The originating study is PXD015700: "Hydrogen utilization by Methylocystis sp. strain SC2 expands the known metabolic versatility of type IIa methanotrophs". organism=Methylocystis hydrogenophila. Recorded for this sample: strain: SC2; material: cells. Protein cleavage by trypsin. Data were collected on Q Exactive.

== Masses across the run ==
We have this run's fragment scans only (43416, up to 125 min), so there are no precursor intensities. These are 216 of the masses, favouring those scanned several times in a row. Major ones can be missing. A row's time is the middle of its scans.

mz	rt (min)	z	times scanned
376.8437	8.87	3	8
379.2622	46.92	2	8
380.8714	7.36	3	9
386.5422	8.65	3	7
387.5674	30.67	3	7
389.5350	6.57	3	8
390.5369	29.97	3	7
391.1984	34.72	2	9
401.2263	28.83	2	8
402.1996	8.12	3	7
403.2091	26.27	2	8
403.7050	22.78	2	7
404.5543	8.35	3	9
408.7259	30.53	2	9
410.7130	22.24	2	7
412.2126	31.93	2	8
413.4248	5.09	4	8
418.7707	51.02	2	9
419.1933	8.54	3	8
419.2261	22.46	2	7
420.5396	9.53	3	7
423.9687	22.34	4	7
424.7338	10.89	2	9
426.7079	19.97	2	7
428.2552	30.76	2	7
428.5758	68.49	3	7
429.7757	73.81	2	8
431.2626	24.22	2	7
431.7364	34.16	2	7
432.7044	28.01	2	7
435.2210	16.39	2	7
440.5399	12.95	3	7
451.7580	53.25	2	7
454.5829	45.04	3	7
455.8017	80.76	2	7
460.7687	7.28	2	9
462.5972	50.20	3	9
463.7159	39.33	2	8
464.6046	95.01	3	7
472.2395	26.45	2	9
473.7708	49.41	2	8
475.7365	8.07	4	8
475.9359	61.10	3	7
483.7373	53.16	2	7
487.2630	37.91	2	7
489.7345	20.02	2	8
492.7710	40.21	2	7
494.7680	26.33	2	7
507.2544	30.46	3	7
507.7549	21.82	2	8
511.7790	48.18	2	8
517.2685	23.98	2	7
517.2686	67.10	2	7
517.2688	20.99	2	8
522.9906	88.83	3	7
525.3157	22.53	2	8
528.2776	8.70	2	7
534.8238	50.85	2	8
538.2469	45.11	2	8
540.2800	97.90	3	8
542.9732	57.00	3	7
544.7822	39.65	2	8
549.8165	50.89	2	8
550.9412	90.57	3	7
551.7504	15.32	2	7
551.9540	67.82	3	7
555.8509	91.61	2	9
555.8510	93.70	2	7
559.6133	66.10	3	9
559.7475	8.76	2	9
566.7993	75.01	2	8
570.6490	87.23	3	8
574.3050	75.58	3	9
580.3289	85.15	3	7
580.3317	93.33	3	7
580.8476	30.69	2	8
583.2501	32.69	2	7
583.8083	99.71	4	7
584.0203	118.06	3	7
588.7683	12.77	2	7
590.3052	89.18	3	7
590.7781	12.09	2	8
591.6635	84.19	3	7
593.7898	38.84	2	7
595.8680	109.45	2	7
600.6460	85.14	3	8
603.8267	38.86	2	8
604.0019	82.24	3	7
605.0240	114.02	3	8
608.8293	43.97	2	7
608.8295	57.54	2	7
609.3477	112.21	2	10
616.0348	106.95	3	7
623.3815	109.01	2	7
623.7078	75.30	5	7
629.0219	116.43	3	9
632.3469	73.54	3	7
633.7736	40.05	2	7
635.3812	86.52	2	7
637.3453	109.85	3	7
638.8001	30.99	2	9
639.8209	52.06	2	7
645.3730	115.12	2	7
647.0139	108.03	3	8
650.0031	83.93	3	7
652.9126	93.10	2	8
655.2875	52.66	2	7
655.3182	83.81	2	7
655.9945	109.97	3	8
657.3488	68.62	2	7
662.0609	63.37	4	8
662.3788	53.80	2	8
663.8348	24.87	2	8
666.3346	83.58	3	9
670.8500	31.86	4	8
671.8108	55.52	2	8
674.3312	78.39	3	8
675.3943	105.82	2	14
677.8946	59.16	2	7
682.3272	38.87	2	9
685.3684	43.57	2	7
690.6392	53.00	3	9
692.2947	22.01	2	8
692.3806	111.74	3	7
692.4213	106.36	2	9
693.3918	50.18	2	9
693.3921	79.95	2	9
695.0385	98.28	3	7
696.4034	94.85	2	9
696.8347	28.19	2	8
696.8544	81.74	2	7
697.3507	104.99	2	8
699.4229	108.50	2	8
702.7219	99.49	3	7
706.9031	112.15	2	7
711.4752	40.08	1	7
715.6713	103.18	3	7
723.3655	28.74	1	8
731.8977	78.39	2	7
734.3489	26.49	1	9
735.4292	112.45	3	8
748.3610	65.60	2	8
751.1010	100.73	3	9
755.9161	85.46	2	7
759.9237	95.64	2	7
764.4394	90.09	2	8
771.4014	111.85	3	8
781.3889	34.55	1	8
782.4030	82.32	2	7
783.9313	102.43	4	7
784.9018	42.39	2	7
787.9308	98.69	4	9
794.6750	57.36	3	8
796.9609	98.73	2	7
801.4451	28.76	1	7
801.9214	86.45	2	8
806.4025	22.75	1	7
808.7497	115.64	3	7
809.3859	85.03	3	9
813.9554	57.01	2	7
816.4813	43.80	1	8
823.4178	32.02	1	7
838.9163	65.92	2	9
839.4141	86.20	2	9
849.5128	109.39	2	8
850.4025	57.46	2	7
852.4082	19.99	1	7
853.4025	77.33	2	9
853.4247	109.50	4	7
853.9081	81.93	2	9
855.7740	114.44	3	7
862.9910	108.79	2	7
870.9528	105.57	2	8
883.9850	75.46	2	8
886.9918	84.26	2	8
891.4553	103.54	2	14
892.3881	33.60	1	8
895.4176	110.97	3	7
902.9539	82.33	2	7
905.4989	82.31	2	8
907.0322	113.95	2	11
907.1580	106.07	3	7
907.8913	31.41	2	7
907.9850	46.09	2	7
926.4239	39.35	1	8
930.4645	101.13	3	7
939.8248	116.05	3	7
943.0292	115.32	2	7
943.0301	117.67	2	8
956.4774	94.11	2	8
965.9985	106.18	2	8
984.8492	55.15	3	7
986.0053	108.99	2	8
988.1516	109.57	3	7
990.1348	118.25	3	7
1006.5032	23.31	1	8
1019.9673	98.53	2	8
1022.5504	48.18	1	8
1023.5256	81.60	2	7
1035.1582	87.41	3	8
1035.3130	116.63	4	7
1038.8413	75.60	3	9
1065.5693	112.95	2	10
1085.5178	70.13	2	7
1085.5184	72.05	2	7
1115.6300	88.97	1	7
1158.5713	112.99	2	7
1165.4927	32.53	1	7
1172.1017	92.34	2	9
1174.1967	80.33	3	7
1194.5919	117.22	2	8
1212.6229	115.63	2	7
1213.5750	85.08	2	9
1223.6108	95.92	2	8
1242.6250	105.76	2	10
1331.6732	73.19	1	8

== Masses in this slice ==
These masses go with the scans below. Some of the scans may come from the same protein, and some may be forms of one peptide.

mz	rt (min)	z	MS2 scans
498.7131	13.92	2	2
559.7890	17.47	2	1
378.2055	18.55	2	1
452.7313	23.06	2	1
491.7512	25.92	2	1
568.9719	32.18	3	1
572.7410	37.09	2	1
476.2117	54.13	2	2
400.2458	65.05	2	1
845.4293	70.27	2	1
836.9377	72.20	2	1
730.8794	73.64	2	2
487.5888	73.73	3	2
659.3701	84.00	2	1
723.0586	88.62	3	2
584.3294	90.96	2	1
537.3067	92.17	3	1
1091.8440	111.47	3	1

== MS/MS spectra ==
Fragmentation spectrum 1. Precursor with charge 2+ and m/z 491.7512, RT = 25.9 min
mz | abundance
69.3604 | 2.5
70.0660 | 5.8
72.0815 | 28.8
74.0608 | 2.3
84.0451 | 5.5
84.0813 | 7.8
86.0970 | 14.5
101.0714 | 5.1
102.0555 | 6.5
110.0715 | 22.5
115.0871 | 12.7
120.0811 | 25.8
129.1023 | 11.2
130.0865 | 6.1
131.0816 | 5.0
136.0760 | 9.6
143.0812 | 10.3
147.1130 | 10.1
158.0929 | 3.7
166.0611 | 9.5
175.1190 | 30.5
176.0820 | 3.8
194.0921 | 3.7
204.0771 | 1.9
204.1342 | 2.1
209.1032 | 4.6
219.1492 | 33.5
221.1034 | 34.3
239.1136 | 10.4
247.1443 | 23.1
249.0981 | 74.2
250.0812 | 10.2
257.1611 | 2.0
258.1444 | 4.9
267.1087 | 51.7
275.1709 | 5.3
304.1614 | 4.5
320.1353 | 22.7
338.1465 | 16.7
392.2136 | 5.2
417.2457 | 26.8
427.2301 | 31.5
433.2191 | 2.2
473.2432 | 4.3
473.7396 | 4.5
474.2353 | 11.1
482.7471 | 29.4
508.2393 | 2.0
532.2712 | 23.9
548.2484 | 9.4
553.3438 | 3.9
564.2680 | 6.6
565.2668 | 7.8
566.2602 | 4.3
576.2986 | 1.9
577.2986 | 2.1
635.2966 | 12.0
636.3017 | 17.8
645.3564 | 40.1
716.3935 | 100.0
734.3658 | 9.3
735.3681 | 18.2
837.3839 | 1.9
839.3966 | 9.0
Peptide: EHALDIER, very strong, 99%
Source protein: Nickel/cobalt efflux system (rcnA, A0A3G8M3V5, Methylocystis rosea)
Annotated peaks:
| m/z | ion |
|---|---|
| 84.0451 | immonium E-H2O |
| 86.0970 | immonium L/I |
| 102.0555 | a1+ |
| 110.0715 | immonium H |
| 158.0929 | y1-NH3+ |
| 175.1190 | y1+ |
| 209.1032 | internal HA |
| 239.1136 | a2+ |
| 249.0981 | b2-H2O+ |
| 267.1087 | b2+ |
| 304.1614 | y2+ |
| 320.1353 | b3-H2O+ |
| 338.1465 | b3+ |
| 417.2457 | y3+ |
| 427.2301 | y7++ |
| 433.2191 | b4-H2O+ |
| 482.7471 | p-H2O++ |
| 532.2712 | y4+ |
| 548.2484 | b5-H2O+ |
| 566.2602 | b5+ |
| 645.3564 | y5+ |
| 716.3935 | y6+ |

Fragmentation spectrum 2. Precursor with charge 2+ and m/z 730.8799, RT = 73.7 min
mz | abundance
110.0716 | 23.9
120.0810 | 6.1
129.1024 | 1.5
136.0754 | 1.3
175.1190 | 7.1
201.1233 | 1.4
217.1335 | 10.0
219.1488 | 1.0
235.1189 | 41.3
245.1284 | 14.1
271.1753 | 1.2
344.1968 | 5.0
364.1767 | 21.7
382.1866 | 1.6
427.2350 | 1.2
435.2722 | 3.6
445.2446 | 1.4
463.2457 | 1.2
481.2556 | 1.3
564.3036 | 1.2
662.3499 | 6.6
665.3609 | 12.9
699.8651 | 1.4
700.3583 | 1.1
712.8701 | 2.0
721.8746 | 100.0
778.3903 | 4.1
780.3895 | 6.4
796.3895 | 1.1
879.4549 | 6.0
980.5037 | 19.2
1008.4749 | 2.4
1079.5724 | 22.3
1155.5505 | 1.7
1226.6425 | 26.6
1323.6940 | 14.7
Peptide: HPFVTVDTEFLR, very strong, 99%
Source protein: Ribonuclease D (rnd, A0A3G8M4S0, Methylocystis rosea)
Annotated peaks:
| m/z | ion |
|---|---|
| 110.0716 | immonium H |
| 120.0810 | immonium F |
| 175.1190 | y1+ |
| 201.1233 | internal VT |
| 217.1335 | internal PF-CO |
| 235.1189 | b2+ |
| 245.1284 | internal PF |
| 271.1753 | y2-NH3+ |
| 344.1968 | internal PFV |
| 364.1767 | b3-H2O+ |
| 382.1866 | b3+ |
| 435.2722 | y3+ |
| 445.2446 | internal PFVT |
| 463.2457 | b4-H2O+ |
| 481.2556 | b4+ |
| 662.3499 | y11++ |
| 665.3609 | y5+ |
| 721.8746 | p-H2O++ |
| 778.3903 | b7-H2O+ |
| 780.3895 | y6+ |
| 879.4549 | y7+ |
| 980.5037 | y8+ |
| 1008.4749 | b9-H2O+ |
| 1079.5724 | y9+ |
| 1155.5505 | b10-H2O+ |
| 1226.6425 | y10+ |
| 1323.6940 | y11+ |

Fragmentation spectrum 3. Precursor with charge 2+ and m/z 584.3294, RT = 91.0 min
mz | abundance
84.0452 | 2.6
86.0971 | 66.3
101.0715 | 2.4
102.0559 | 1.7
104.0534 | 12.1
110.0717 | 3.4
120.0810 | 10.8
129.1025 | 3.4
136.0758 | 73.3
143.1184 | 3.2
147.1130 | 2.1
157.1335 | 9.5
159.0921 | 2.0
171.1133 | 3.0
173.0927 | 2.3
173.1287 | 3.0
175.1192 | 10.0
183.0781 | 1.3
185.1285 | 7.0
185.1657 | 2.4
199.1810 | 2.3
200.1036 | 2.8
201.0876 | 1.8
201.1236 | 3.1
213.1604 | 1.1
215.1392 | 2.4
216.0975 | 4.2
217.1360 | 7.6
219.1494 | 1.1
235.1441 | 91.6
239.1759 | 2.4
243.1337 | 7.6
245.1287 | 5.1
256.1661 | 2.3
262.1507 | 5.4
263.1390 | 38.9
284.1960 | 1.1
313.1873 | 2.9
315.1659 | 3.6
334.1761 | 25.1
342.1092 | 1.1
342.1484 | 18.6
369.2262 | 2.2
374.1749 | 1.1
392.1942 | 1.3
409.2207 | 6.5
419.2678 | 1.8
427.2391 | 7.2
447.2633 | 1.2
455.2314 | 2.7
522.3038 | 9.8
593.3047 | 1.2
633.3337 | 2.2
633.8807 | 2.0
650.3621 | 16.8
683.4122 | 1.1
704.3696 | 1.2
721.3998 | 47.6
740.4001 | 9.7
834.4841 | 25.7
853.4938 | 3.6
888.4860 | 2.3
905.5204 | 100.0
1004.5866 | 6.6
Peptide: YVALAQLFSR, very strong, 99%
Source protein: Peptidase M14 (F7D13_15905, A0ABX6EL18, Methylocystis rosea)
Annotated peaks:
| m/z | ion |
|---|---|
| 84.0452 | immonium Q-NH3 |
| 86.0971 | immonium L/I |
| 101.0715 | immonium Q |
| 120.0810 | immonium F |
| 136.0758 | immonium Y |
| 143.1184 | internal VA-CO |
| 157.1335 | internal AL-CO |
| 171.1133 | internal VA |
| 175.1192 | y1+ |
| 185.1285 | internal AL |
| 200.1036 | internal AQ |
| 235.1441 | a2+ |
| 245.1287 | b2-H2O+ |
| 256.1661 | internal ALA |
| 262.1507 | y2+ |
| 263.1390 | b2+ |
| 284.1960 | internal VAL |
| 313.1873 | internal LAQ |
| 334.1761 | b3+ |
| 392.1942 | y3-NH3+ |
| 409.2207 | y3+ |
| 419.2678 | a4+ |
| 447.2633 | b4+ |
| 522.3038 | y4+ |
| 633.3337 | y5-NH3+ |
| 650.3621 | y5+ |
| 704.3696 | y6-NH3+ |
| 721.3998 | y6+ |
| 834.4841 | y7+ |
| 905.5204 | y8+ |
| 1004.5866 | y9+ |

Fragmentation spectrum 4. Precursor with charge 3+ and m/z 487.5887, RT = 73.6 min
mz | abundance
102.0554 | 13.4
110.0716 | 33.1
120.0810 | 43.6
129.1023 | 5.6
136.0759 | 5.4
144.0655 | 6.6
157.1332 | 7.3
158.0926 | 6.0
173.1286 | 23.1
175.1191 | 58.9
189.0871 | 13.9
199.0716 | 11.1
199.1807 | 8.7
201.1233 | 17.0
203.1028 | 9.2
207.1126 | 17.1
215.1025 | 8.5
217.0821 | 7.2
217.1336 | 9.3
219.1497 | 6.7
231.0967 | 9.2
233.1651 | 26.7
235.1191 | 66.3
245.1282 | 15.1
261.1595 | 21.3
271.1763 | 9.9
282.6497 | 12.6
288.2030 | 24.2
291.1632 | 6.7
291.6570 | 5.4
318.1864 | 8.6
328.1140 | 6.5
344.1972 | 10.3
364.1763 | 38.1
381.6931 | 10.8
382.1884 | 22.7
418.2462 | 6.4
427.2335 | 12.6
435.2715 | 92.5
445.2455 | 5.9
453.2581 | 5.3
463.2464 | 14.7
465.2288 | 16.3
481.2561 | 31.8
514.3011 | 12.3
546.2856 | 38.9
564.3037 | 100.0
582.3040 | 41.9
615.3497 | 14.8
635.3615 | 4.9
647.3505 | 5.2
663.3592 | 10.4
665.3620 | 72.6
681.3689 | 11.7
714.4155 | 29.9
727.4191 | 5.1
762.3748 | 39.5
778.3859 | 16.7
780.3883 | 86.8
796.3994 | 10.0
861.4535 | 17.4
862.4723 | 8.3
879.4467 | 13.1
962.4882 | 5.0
Same neutral mass as scan 2, in a different charge state and at about the same time. Recurring here: scan 2's b2+, b3+, b4+, y1+, y3+, y5+ and y6+.
Peptide: HPFVTVDTEFLR, very strong, 99%
Source protein: Ribonuclease D (rnd, A0A3G8M4S0, Methylocystis rosea)
Annotated peaks:
| m/z | ion |
|---|---|
| 102.0554 | immonium E |
| 110.0716 | immonium H |
| 120.0810 | immonium F |
| 158.0926 | y1-NH3+ |
| 173.1286 | internal VT-CO |
| 175.1191 | y1+ |
| 189.0871 | internal DT-CO |
| 199.0716 | internal DT-H2O |
| 201.1233 | internal VT |
| 203.1028 | internal TE-CO |
| 215.1025 | internal VD |
| 217.0821 | internal DT |
| 217.1336 | internal PF-CO |
| 231.0967 | internal TE |
| 233.1651 | internal FL-CO |
| 235.1191 | b2+ |
| 245.1282 | internal PF |
| 261.1595 | internal FL |
| 271.1763 | y2-NH3+ |
| 282.6497 | b5-H2O++ |
| 288.2030 | y2+ |
| 291.6570 | b5++ |
| 344.1972 | internal PFV |
| 364.1763 | b3-H2O+ |
| 381.6931 | y6-H2O++ |
| 382.1884 | b3+ |
| 418.2462 | y3-NH3+ |
| 435.2715 | y3+ |
| 445.2455 | internal PFVT |
| 453.2581 | a4+ |
| 463.2464 | b4-H2O+ |
| 481.2561 | b4+ |
| 582.3040 | b5+ |
| 647.3505 | y5-H2O+ |
| 663.3592 | b6-H2O+ |
| 665.3620 | y5+ |
| 681.3689 | b6+ |
| 762.3748 | y6-H2O+ |
| 778.3859 | b7-H2O+ |
| 780.3883 | y6+ |
| 796.3994 | b7+ |
| 861.4535 | y7-H2O+ |
| 962.4882 | y8-H2O+ |

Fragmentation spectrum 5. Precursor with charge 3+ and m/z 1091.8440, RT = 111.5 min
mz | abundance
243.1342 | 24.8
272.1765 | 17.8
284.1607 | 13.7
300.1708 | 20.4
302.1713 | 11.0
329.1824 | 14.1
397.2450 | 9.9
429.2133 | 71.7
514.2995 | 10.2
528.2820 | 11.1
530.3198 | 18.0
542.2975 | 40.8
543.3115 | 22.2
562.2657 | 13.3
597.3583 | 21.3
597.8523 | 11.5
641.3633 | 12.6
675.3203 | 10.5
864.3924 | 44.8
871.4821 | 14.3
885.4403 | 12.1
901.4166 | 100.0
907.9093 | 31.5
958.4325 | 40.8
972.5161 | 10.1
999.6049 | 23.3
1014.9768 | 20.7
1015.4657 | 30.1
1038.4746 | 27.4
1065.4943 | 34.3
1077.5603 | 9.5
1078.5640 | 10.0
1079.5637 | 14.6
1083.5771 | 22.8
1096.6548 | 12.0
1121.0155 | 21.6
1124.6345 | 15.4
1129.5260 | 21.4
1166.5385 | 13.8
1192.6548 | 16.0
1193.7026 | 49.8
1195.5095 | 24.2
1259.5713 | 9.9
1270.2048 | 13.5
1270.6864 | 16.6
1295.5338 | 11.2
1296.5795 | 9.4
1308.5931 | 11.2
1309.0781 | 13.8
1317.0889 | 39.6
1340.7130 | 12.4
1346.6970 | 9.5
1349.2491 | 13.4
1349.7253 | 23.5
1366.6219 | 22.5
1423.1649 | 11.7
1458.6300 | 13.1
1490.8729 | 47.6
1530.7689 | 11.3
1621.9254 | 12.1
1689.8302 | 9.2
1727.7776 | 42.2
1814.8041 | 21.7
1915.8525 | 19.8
Peptide: no peptide assigned

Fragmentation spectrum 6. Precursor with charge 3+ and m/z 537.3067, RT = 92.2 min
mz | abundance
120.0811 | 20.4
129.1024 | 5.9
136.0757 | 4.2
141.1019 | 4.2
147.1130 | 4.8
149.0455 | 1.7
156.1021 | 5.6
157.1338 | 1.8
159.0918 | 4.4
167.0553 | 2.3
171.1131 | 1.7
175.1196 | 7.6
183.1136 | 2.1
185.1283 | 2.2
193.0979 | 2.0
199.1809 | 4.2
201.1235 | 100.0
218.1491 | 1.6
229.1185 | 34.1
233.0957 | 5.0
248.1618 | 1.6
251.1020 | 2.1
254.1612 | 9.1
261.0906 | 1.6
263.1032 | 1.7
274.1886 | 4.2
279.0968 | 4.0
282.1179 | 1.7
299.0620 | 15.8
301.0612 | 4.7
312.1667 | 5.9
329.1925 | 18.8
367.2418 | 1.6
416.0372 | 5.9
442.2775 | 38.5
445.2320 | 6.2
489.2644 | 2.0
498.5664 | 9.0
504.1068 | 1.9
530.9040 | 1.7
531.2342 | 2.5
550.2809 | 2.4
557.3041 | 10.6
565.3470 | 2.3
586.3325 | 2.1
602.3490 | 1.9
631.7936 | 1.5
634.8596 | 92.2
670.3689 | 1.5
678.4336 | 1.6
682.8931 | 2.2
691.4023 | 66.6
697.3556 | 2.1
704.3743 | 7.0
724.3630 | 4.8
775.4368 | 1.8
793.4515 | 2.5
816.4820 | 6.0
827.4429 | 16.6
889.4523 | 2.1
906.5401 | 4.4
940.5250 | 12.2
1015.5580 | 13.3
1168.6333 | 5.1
Peptide: DILPRPTLFDLPGR, very strong, 99%
Source protein: Peptidase M14 (F7D13_15905, A0ABX6EL18, Methylocystis rosea)
Annotated peaks:
| m/z | ion |
|---|---|
| 120.0811 | immonium F |
| 175.1196 | y1+ |
| 201.1235 | a2+ |
| 229.1185 | b2+ |
| 254.1612 | internal PR |
| 263.1032 | internal FD |
| 312.1667 | y3-NH3+ |
| 329.1925 | y3+ |
| 442.2775 | y4+ |
| 557.3041 | y5+ |
| 565.3470 | internal PRPTL |
| 586.3325 | y10++ |
| 634.8596 | y11++ |
| 682.8931 | y12-NH3++ |
| 691.4023 | y12++ |
| 704.3743 | y6+ |
| 793.4515 | b7+ |
| 906.5401 | b8+ |
| 1015.5580 | y9+ |
| 1168.6333 | b10+ |

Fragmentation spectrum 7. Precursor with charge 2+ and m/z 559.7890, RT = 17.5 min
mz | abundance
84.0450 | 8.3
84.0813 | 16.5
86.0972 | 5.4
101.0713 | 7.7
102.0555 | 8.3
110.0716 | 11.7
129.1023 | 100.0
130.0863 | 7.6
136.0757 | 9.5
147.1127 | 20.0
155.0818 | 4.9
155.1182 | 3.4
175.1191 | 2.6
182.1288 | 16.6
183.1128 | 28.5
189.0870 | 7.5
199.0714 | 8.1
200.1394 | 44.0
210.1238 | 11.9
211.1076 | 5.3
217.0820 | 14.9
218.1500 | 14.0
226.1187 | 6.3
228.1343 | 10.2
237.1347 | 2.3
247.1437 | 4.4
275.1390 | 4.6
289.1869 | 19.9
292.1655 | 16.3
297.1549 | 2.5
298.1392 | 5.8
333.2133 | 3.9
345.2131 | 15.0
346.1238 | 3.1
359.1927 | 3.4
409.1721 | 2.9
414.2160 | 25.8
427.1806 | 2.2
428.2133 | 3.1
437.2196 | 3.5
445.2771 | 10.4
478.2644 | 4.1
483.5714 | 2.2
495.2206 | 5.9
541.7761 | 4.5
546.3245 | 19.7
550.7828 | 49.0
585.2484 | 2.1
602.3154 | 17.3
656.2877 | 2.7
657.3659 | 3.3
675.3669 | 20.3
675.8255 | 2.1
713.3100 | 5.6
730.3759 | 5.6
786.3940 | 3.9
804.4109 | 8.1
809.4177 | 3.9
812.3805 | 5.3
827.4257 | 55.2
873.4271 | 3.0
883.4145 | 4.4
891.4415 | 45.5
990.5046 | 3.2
Peptide: QVSEETGVAAK, very strong, 99%
Source protein: Ribonuclease D (rnd, A0A3G8M4S0, Methylocystis rosea)
Annotated peaks:
| m/z | ion |
|---|---|
| 84.0450 | immonium E-H2O |
| 84.0813 | immonium K-NH3 |
| 101.0713 | a1+ |
| 102.0555 | immonium E |
| 129.1023 | y1-H2O+ |
| 130.0863 | y1-NH3+ |
| 147.1127 | y1+ |
| 189.0870 | internal SE-CO |
| 199.0714 | internal SE-H2O |
| 200.1394 | a2+ |
| 210.1238 | b2-H2O+ |
| 211.1076 | b2-NH3+ |
| 217.0820 | internal SE |
| 218.1500 | y2+ |
| 228.1343 | b2+ |
| 289.1869 | y3+ |
| 297.1549 | b3-H2O+ |
| 298.1392 | b3-NH3+ |
| 346.1238 | internal SEE |
| 427.1806 | b4-NH3+ |
| 437.2196 | y9-H2O++ |
| 445.2771 | y5+ |
| 546.3245 | y6+ |
| 550.7828 | p-H2O++ |
| 656.2877 | b6-H2O+ |
| 675.3669 | y7+ |
| 713.3100 | b7-H2O+ |
| 786.3940 | y8-H2O+ |
| 804.4109 | y8+ |
| 812.3805 | b8-H2O+ |
| 873.4271 | y9-H2O+ |
| 883.4145 | b9-H2O+ |
| 891.4415 | y9+ |
| 990.5046 | y10+ |

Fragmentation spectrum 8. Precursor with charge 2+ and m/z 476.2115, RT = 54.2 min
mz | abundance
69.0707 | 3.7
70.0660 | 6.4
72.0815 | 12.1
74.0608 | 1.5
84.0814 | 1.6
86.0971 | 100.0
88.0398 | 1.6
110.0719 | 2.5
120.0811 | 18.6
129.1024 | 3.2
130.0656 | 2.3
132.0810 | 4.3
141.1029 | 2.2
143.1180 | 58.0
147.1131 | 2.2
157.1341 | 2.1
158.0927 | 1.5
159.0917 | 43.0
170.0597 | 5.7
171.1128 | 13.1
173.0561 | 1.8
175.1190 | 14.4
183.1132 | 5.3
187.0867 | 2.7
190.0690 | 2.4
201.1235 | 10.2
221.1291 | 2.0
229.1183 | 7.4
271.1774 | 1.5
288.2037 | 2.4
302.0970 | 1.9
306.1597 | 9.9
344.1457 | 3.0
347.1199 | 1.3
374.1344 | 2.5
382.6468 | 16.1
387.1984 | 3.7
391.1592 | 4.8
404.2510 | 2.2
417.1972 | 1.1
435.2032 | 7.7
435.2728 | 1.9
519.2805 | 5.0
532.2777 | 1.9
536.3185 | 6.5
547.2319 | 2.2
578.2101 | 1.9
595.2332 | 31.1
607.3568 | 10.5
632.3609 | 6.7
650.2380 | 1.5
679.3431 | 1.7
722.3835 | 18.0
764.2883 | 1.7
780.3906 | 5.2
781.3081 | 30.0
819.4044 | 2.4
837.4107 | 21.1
Peptide: GLWC[Carbamidomethyl]EMR, very strong, 98%
Source protein: Kazal domain-containing protein (EHO51_10900, A0A3G8M5F4, Methylocystis rosea)
Annotated peaks:
| m/z | ion |
|---|---|
| 86.0971 | immonium L/I |
| 143.1180 | a2+ |
| 158.0927 | y1-NH3+ |
| 159.0917 | immonium W |
| 171.1128 | b2+ |
| 175.1190 | y1+ |
| 306.1597 | y2+ |
| 347.1199 | internal WC[Carbamidomethyl] |
| 382.6468 | y5-NH3++ |
| 391.1592 | y5++ |
| 435.2032 | y3+ |
| 578.2101 | y4-NH3+ |
| 595.2332 | y4+ |
| 764.2883 | y5-NH3+ |
| 781.3081 | y5+ |

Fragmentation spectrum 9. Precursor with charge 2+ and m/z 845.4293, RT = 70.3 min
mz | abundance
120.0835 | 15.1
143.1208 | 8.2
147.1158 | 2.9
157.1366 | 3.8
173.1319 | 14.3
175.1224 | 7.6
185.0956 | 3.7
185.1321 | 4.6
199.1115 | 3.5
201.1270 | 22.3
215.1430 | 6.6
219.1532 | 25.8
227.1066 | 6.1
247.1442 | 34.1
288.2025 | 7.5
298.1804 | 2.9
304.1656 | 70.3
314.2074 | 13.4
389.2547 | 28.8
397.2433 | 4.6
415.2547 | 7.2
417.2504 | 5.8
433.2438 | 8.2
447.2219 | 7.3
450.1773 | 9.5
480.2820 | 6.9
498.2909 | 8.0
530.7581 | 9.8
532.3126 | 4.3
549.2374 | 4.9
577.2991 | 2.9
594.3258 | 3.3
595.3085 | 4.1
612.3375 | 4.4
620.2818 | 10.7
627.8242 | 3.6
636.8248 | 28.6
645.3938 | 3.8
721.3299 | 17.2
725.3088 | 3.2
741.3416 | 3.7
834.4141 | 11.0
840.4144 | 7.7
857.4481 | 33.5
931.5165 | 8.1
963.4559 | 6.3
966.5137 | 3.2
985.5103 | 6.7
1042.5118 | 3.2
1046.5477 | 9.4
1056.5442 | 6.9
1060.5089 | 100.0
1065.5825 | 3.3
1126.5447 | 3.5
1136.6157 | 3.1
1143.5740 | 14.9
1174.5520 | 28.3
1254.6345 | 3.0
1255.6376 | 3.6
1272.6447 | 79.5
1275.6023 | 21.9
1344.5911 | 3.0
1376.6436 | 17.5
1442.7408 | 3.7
Peptide: SLLTTNPELTAVC[Carbamidomethyl]DR, very strong, 99%
Source protein: Ribonuclease D (rnd, A0A3G8M4S0, Methylocystis rosea)
Annotated peaks:
| m/z | ion |
|---|---|
| 314.2074 | b3+ |
| 397.2433 | b4-H2O+ |
| 415.2547 | b4+ |
| 450.1773 | y3+ |
| 498.2909 | b5-H2O+ |
| 530.7581 | y9++ |
| 612.3375 | b6-H2O+ |
| 620.2818 | y5+ |
| 721.3299 | y6+ |
| 834.4141 | y7+ |
| 963.4559 | y8+ |
| 1060.5089 | y9+ |
| 1174.5520 | y10+ |
| 1275.6023 | y11+ |
| 1376.6436 | y12+ |

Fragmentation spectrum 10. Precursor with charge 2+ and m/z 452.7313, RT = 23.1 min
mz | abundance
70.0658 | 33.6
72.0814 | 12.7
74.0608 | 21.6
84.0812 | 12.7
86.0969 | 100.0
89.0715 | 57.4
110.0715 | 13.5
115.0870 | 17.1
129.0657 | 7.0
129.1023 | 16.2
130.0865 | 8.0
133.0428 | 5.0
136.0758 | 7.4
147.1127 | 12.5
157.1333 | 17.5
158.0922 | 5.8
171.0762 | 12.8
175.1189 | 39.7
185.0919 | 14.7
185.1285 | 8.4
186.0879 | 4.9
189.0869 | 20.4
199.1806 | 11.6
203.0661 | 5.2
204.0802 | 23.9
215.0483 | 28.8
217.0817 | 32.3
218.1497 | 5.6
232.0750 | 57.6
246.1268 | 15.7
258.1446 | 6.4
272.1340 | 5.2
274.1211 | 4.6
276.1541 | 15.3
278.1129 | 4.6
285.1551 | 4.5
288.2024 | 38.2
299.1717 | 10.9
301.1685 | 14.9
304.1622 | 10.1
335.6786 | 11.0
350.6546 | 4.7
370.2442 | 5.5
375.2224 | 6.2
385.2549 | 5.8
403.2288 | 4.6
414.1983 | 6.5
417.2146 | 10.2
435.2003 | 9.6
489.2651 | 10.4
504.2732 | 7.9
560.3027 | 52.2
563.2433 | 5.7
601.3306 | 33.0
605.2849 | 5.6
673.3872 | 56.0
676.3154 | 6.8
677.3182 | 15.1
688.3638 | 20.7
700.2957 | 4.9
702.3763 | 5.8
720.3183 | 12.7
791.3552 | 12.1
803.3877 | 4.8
Peptide: AC[Carbamidomethyl]IANVEK, very strong, 99%
Source protein: HupE/UreJ family protein (F7D13_06030, A0ABX6EHJ5, Methylocystis rosea)
Annotated peaks:
| m/z | ion |
|---|---|
| 72.0814 | immonium V |
| 84.0812 | immonium K-NH3 |
| 86.0969 | immonium L/I |
| 129.1023 | y1-H2O+ |
| 130.0865 | y1-NH3+ |
| 133.0428 | immonium C(cam) |
| 147.1127 | y1+ |
| 204.0802 | a2+ |
| 232.0750 | b2+ |
| 258.1446 | y2-H2O+ |
| 276.1541 | y2+ |
| 285.1551 | internal ANV |
| 299.1717 | internal IAN |
| 375.2224 | y3+ |
| 414.1983 | internal ANVE |
| 417.2146 | y7++ |
| 489.2651 | y4+ |
| 560.3027 | y5+ |
| 673.3872 | y6+ |

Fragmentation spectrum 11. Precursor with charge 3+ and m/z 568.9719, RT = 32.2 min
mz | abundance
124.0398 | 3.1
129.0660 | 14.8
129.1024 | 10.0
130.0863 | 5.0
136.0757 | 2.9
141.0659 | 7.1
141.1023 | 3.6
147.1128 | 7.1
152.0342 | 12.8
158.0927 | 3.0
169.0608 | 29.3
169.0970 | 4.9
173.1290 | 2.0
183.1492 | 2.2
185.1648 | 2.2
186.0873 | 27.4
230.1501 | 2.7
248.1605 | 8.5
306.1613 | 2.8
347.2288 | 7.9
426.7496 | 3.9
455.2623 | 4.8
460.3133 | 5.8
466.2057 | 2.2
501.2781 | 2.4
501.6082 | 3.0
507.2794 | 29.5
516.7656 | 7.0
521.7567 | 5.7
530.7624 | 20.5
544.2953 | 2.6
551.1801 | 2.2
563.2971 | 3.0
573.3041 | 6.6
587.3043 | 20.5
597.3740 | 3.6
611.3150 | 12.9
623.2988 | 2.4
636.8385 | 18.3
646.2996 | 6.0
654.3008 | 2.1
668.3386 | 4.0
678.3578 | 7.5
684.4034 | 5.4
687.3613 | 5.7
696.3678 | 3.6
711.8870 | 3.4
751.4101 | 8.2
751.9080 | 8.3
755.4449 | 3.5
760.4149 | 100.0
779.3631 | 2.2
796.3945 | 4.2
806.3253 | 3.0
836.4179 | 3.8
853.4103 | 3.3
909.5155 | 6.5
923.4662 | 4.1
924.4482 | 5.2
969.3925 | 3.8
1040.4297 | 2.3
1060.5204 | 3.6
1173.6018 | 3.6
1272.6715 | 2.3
Peptide: GQPIREDGPASHLVTK, very strong, 99%
Source protein: Phospho-N-acetylmuramoyl-pentapeptide-transferase (mraY, A0ABX6ELC0, Methylocystis rosea)
Annotated peaks:
| m/z | ion |
|---|---|
| 129.1024 | y1-H2O+ |
| 130.0863 | y1-NH3+ |
| 141.1023 | internal PA-CO |
| 147.1128 | y1+ |
| 158.0927 | a2+ |
| 169.0608 | b2-NH3+ |
| 169.0970 | internal PA |
| 186.0873 | b2+ |
| 230.1501 | y2-H2O+ |
| 248.1605 | y2+ |
| 347.2288 | y3+ |
| 426.7496 | y8++ |
| 455.2623 | y9++ |
| 460.3133 | y4+ |
| 507.2794 | y14+++ |
| 563.2971 | p-NH3+++ |
| 597.3740 | y5+ |
| 611.3150 | internal PIRED |
| 623.2988 | b12++ |
| 668.3386 | internal PIREDG |
| 684.4034 | y6+ |
| 711.8870 | y13++ |
| 751.4101 | y14-H2O++ |
| 751.9080 | y14-NH3++ |
| 755.4449 | y7+ |
| 760.4149 | y14++ |
| 779.3631 | b7-NH3+ |
| 796.3945 | b7+ |
| 853.4103 | b8+ |
| 909.5155 | y9+ |

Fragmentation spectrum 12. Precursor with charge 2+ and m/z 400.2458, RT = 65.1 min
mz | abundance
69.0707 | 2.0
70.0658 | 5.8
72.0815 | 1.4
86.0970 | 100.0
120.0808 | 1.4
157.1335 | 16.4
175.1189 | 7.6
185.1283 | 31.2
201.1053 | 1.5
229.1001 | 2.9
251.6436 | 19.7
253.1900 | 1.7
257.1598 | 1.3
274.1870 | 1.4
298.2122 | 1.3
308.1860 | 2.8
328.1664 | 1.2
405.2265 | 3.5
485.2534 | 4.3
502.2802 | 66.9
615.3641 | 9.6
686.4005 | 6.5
Peptide: LAIPMVR, very strong, 99%
Source protein: Phospho-N-acetylmuramoyl-pentapeptide-transferase (mraY, A0ABX6ELC0, Methylocystis rosea)
Annotated peaks:
| m/z | ion |
|---|---|
| 70.0658 | immonium P |
| 72.0815 | immonium V |
| 86.0970 | immonium L/I |
| 157.1335 | a2+ |
| 175.1189 | y1+ |
| 185.1283 | b2+ |
| 201.1053 | internal PM-CO |
| 229.1001 | internal PM |
| 251.6436 | y4++ |
| 257.1598 | y2-NH3+ |
| 274.1870 | y2+ |
| 298.2122 | b3+ |
| 308.1860 | y5++ |
| 328.1664 | internal PMV |
| 405.2265 | y3+ |
| 485.2534 | y4-NH3+ |
| 502.2802 | y4+ |
| 615.3641 | y5+ |
| 686.4005 | y6+ |

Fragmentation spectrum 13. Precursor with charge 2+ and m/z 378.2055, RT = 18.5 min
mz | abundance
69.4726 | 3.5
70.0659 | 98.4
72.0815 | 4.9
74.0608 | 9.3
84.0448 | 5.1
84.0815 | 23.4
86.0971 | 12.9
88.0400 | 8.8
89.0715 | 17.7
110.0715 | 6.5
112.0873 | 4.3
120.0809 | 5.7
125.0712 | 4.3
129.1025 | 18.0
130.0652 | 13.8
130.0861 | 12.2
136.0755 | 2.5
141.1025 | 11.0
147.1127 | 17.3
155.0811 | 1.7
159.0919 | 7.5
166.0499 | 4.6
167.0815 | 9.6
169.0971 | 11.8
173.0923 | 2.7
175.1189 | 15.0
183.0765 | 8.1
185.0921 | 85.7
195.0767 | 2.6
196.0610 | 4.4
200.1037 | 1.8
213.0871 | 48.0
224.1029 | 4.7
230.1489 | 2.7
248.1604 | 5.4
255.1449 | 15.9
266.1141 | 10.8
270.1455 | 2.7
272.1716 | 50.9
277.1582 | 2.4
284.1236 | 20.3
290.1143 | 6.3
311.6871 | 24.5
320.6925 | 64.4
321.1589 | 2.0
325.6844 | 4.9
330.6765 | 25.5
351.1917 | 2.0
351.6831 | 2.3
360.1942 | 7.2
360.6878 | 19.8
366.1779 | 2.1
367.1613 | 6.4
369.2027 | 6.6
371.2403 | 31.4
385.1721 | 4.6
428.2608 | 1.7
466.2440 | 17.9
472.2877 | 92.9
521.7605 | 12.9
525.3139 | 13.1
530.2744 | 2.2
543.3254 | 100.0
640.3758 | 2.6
Peptide: DPATVPR, very strong, 99%
Source protein: Ribonuclease D (rnd, A0A3G8M4S0, Methylocystis rosea)
Annotated peaks:
| m/z | ion |
|---|---|
| 70.0659 | immonium P |
| 72.0815 | immonium V |
| 74.0608 | immonium T |
| 88.0400 | a1+ |
| 112.0873 | immonium R-NH3 |
| 141.1025 | internal PA-CO |
| 155.0811 | internal AT-H2O |
| 169.0971 | internal PA |
| 173.0923 | internal AT |
| 175.1189 | y1+ |
| 185.0921 | a2+ |
| 195.0767 | b2-H2O+ |
| 213.0871 | b2+ |
| 255.1449 | y2-NH3+ |
| 266.1141 | b3-H2O+ |
| 270.1455 | internal PAT |
| 272.1716 | y2+ |
| 284.1236 | b3+ |
| 311.6871 | y6-H2O++ |
| 320.6925 | y6++ |
| 367.1613 | b4-H2O+ |
| 369.2027 | p-H2O++ |
| 371.2403 | y3+ |
| 385.1721 | b4+ |
| 472.2877 | y4+ |
| 525.3139 | y5-H2O+ |
| 543.3254 | y5+ |
| 640.3758 | y6+ |

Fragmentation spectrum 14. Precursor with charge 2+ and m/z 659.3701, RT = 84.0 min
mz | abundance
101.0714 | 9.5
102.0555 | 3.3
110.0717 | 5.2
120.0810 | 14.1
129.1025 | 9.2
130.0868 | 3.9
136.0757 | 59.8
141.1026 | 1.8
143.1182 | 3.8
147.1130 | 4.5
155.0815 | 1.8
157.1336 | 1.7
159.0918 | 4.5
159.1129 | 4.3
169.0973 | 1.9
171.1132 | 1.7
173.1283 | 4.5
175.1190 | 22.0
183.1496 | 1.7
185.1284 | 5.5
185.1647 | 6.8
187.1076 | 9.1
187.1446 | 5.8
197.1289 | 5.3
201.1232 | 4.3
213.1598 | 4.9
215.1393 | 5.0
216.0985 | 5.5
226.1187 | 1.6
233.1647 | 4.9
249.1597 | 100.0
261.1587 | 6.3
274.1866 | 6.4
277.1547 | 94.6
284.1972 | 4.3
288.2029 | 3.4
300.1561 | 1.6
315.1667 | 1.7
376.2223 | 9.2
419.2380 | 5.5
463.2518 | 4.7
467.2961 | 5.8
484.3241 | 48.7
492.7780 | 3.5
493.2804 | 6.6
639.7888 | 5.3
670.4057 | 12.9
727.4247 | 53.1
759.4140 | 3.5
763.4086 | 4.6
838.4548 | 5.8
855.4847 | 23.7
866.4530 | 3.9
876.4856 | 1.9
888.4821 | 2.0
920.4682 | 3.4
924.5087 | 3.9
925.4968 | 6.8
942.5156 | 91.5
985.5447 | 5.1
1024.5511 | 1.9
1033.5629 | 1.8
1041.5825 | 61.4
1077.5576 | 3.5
Peptide: YLVSQGWPVLR, very strong, 99%
Source protein: Alpha/beta fold hydrolase (F7D13_13180, A0ABX6EKN0, Methylocystis rosea)
Annotated peaks:
| m/z | ion |
|---|---|
| 101.0714 | immonium Q |
| 136.0757 | immonium Y |
| 159.0918 | immonium W |
| 159.1129 | internal VS-CO |
| 169.0973 | internal VS-H2O |
| 175.1190 | y1+ |
| 185.1647 | internal LV-CO |
| 187.1076 | internal VS |
| 197.1289 | internal PV |
| 213.1598 | internal LV |
| 216.0985 | internal SQ |
| 249.1597 | a2+ |
| 277.1547 | b2+ |
| 288.2029 | y2+ |
| 315.1667 | internal VSQ |
| 376.2223 | b3+ |
| 463.2518 | b4+ |
| 467.2961 | y4-NH3+ |
| 484.3241 | y4+ |
| 670.4057 | y5+ |
| 727.4247 | y6+ |
| 838.4548 | y7-NH3+ |
| 855.4847 | y7+ |
| 924.5087 | y8-H2O+ |
| 925.4968 | y8-NH3+ |
| 942.5156 | y8+ |
| 1024.5511 | y9-NH3+ |
| 1041.5825 | y9+ |

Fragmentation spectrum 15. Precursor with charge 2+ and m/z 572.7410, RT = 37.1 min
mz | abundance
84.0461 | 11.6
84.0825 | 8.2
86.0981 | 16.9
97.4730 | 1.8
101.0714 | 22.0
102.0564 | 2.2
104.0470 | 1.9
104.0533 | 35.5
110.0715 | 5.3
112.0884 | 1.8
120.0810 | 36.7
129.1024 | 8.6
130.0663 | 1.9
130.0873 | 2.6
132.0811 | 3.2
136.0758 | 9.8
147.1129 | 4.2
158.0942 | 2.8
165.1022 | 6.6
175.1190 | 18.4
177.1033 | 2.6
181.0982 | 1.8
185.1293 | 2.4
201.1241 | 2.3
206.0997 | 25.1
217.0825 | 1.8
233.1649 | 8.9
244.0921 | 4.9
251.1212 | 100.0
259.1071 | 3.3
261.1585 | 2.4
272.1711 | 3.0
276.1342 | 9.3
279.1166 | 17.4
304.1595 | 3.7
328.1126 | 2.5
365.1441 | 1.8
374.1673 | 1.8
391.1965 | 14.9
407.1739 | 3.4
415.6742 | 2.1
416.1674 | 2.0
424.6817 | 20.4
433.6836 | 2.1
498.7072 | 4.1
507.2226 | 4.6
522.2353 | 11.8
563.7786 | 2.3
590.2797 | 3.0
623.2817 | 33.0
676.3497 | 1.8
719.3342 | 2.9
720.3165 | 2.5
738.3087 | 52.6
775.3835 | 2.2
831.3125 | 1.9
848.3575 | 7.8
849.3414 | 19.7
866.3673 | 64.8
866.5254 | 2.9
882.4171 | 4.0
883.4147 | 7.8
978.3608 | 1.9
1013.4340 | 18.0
Peptide: MFQDTMSER, very strong, 99%
Source protein: HupE/UreJ family protein (F7D13_06030, A0ABX6EHJ5, Methylocystis rosea)
Annotated peaks:
| m/z | ion |
|---|---|
| 101.0714 | immonium Q |
| 102.0564 | immonium E |
| 104.0533 | immonium M |
| 112.0884 | immonium R-NH3 |
| 120.0810 | immonium F |
| 158.0942 | y1-NH3+ |
| 175.1190 | y1+ |
| 217.0825 | internal DT |
| 244.0921 | internal QD |
| 251.1212 | a2+ |
| 276.1342 | internal FQ |
| 279.1166 | b2+ |
| 304.1595 | y2+ |
| 374.1673 | y3-NH3+ |
| 391.1965 | y3+ |
| 407.1739 | b3+ |
| 424.6817 | y7-H2O++ |
| 433.6836 | y7++ |
| 498.7072 | y8-NH3++ |
| 507.2226 | y8++ |
| 522.2353 | y4+ |
| 623.2817 | y5+ |
| 738.3087 | y6+ |
| 848.3575 | y7-H2O+ |
| 849.3414 | y7-NH3+ |
| 866.3673 | y7+ |
| 1013.4340 | y8+ |

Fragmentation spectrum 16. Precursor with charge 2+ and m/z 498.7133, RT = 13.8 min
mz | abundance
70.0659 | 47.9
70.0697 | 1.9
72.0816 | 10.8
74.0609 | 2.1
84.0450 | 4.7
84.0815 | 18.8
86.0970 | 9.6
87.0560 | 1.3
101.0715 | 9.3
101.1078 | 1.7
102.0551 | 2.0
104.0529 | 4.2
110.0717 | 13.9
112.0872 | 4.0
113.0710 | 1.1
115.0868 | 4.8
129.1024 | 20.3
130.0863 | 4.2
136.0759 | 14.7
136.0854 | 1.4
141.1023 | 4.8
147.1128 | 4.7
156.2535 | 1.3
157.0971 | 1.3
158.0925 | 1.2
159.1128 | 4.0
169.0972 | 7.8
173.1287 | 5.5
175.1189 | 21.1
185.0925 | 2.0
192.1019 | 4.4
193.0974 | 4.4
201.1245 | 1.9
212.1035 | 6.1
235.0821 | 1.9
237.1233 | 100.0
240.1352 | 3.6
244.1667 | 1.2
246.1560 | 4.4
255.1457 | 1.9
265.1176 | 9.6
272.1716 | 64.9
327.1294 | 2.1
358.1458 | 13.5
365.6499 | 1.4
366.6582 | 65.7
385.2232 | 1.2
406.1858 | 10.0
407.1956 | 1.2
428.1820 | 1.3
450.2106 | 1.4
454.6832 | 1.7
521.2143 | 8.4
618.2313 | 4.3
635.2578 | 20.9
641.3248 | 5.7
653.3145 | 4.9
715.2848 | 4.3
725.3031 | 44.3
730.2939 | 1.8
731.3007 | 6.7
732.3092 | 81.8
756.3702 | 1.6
Peptide: TYPNDC[Carbamidomethyl]AR, very strong, 99%
Source protein: Kazal domain-containing protein (EHO51_10900, A0A3G8M5F4, Methylocystis rosea)
Annotated peaks:
| m/z | ion |
|---|---|
| 70.0659 | immonium P |
| 74.0609 | a1+ |
| 87.0560 | immonium N |
| 112.0872 | immonium R-NH3 |
| 136.0759 | immonium Y |
| 158.0925 | y1-NH3+ |
| 175.1189 | y1+ |
| 212.1035 | internal PN |
| 237.1233 | a2+ |
| 246.1560 | y2+ |
| 265.1176 | b2+ |
| 327.1294 | internal PND |
| 358.1458 | y6-NH3++ |
| 366.6582 | y6++ |
| 406.1858 | y3+ |
| 521.2143 | y4+ |
| 618.2313 | y5-NH3+ |
| 635.2578 | y5+ |
| 715.2848 | y6-NH3+ |
| 732.3092 | y6+ |

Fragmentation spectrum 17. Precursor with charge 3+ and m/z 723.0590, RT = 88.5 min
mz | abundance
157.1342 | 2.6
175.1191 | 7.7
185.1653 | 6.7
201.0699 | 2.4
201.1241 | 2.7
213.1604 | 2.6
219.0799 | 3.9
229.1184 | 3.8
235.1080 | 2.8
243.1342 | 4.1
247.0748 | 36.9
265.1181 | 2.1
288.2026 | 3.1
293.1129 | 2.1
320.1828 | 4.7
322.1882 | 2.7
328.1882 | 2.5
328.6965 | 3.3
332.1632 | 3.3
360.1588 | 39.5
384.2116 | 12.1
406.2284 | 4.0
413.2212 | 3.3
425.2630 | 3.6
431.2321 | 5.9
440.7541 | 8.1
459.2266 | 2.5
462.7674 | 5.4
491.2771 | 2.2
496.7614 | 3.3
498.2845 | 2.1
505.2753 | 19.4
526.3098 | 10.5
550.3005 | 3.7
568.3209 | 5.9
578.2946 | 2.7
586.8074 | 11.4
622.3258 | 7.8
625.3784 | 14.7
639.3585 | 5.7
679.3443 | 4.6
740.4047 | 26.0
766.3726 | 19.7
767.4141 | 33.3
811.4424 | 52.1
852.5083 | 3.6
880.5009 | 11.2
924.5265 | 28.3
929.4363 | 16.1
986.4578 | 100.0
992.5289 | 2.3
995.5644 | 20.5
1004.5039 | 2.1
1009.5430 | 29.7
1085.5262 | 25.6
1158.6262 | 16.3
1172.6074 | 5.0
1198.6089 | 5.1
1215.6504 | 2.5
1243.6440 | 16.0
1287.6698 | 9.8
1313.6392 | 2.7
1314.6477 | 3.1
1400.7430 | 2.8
Peptide: RPLSNAQIEYAIADVTHLR, very strong, 99%
Source protein: Ribonuclease D (rnd, A0A3G8M4S0, Methylocystis rosea)
Annotated peaks:
| m/z | ion |
|---|---|
| 175.1191 | y1+ |
| 201.1241 | internal LS |
| 235.1080 | internal YA |
| 243.1342 | internal IE |
| 265.1181 | internal EY-CO |
| 288.2026 | y2+ |
| 293.1129 | internal EY |
| 320.1828 | b6++ |
| 384.2116 | b7++ |
| 406.2284 | y7++ |
| 425.2630 | y3+ |
| 440.7541 | b8++ |
| 462.7674 | y8++ |
| 496.7614 | b9-NH3++ |
| 498.2845 | y9++ |
| 505.2753 | b9++ |
| 526.3098 | y4+ |
| 568.3209 | b5+ |
| 578.2946 | b10-NH3++ |
| 586.8074 | b10++ |
| 622.3258 | b11++ |
| 625.3784 | y5+ |
| 639.3585 | b6+ |
| 740.4047 | y6+ |
| 767.4141 | b7+ |
| 811.4424 | y7+ |
| 852.5083 | a8+ |
| 880.5009 | b8+ |
| 924.5265 | y8+ |
| 995.5644 | y9+ |
| 1009.5430 | b9+ |
| 1158.6262 | y10+ |
| 1172.6074 | b10+ |
| 1215.6504 | a11+ |
| 1243.6440 | b11+ |
| 1287.6698 | y11+ |
| 1400.7430 | y12+ |
Probable co-eluting peptide: MDLVGYSEEVFR/2 at m/z 722.84, with b2+ 247.0748, y2+ 322.1882, b3+ 360.1588, b4+ 459.2266, y4+ 550.3005, y5+ 679.3443, y6+ 766.3726, y7+ 929.4363, y8+ 986.4578, y9+ 1085.5262, y10+ 1198.6089, y11+ 1313.6392

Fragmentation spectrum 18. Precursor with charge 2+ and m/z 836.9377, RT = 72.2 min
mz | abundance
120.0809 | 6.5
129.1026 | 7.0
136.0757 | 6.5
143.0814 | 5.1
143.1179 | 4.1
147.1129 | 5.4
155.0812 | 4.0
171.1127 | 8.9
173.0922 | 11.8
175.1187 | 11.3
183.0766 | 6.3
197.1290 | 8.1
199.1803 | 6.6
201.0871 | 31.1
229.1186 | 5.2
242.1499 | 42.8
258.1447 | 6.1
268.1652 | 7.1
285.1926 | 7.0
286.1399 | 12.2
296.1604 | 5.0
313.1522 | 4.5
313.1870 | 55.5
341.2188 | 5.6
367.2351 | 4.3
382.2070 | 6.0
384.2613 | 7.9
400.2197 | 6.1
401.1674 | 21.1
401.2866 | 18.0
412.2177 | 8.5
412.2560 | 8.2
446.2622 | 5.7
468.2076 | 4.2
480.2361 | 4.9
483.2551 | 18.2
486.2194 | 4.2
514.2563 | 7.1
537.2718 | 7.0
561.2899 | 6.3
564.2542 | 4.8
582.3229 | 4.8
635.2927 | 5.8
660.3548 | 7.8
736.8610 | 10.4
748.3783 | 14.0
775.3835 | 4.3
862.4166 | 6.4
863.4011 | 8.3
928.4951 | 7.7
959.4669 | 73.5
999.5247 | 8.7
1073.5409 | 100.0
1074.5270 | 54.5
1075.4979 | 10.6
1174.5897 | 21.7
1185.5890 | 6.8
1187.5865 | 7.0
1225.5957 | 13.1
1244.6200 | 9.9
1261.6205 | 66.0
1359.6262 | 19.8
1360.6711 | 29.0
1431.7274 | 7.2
Peptide: AAVAVSTPIDLAASC[Carbamidomethyl]AR, very strong, 99%
Source protein: Alpha/beta fold hydrolase (F7D13_13180, A0ABX6EKN0, Methylocystis rosea)
Annotated peaks:
| m/z | ion |
|---|---|
| 143.0814 | b2+ |
| 143.1179 | internal AV-CO |
| 171.1127 | internal AV |
| 175.1187 | y1+ |
| 229.1186 | internal ID |
| 242.1499 | b3+ |
| 258.1447 | internal AVS |
| 285.1926 | a4+ |
| 286.1399 | internal STP |
| 313.1870 | b4+ |
| 341.2188 | internal AVAV |
| 384.2613 | a5+ |
| 412.2560 | b5+ |
| 480.2361 | y9-NH3++ |
| 537.2718 | y10++ |
| 564.2542 | y5+ |
| 582.3229 | b7-H2O+ |
| 635.2927 | y6+ |
| 748.3783 | y7+ |
| 863.4011 | y8+ |
| 959.4669 | y9-NH3+ |
| 1073.5409 | y10+ |
| 1174.5897 | y11+ |
| 1261.6205 | y12+ |
| 1431.7274 | y14+ |

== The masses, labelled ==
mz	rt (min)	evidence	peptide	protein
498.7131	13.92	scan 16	TYPNDC[Carbamidomethyl]AR	Kazal domain-containing protein (A0A3G8M5F4)
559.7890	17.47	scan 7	QVSEETGVAAK	rnd
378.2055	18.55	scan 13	DPATVPR	rnd
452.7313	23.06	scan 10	AC[Carbamidomethyl]IANVEK	HupE/UreJ family protein (A0ABX6EHJ5)
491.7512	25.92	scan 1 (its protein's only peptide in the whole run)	EHALDIER	rcnA (rests on one peptide)
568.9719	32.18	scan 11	GQPIREDGPASHLVTK	mraY
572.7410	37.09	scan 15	MFQDTMSER	HupE/UreJ family protein (A0ABX6EHJ5)
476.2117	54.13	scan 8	GLWC[Carbamidomethyl]EMR	Kazal domain-containing protein (A0A3G8M5F4)
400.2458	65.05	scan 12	LAIPMVR	mraY
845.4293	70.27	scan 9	SLLTTNPELTAVC[Carbamidomethyl]DR	rnd
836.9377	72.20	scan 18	AAVAVSTPIDLAASC[Carbamidomethyl]AR	Alpha/beta fold hydrolase (A0ABX6EKN0)
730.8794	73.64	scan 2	HPFVTVDTEFLR	rnd
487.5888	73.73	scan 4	HPFVTVDTEFLR	rnd
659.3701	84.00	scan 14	YLVSQGWPVLR	Alpha/beta fold hydrolase (A0ABX6EKN0)
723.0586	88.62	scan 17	RPLSNAQIEYAIADVTHLR	rnd
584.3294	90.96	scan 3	YVALAQLFSR	Peptidase M14 (A0ABX6EL18)
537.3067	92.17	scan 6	DILPRPTLFDLPGR	Peptidase M14 (A0ABX6EL18)
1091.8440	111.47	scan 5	unlabelled	-

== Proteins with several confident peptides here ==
- Scans 2, 4, 7, 9, 13 and 17: 5 peptides of Ribonuclease D (rnd, A0A3G8M4S0, Methylocystis rosea). These scans cover residues 2-16, 20-31, 141-159, 286-292 and 314-324 of its 390 residues.
- Scans 3 and 6: 2 peptides of Peptidase M14 (F7D13_15905, A0ABX6EL18, Methylocystis rosea). These scans cover residues 30-43 and 160-169 of its 355 residues.
- Scans 8 and 16: 2 peptides of Kazal domain-containing protein (EHO51_10900, A0A3G8M5F4, Methylocystis rosea). These scans cover residues 49-55 and 89-96 of its 113 residues.
- Scans 10 and 15: 2 peptides of HupE/UreJ family protein (F7D13_06030, A0ABX6EHJ5, Methylocystis rosea). These scans cover residues 56-64 and 96-103 of its 365 residues.
- Scans 11 and 12: 2 peptides of Phospho-N-acetylmuramoyl-pentapeptide-transferase (mraY, A0ABX6ELC0, Methylocystis rosea). These scans cover residues 54-69 and 160-166 of its 360 residues.
- Scans 14 and 18: 2 peptides of Alpha/beta fold hydrolase (F7D13_13180, A0ABX6EKN0, Methylocystis rosea). These scans cover residues 93-103 and 171-187 of its 343 residues.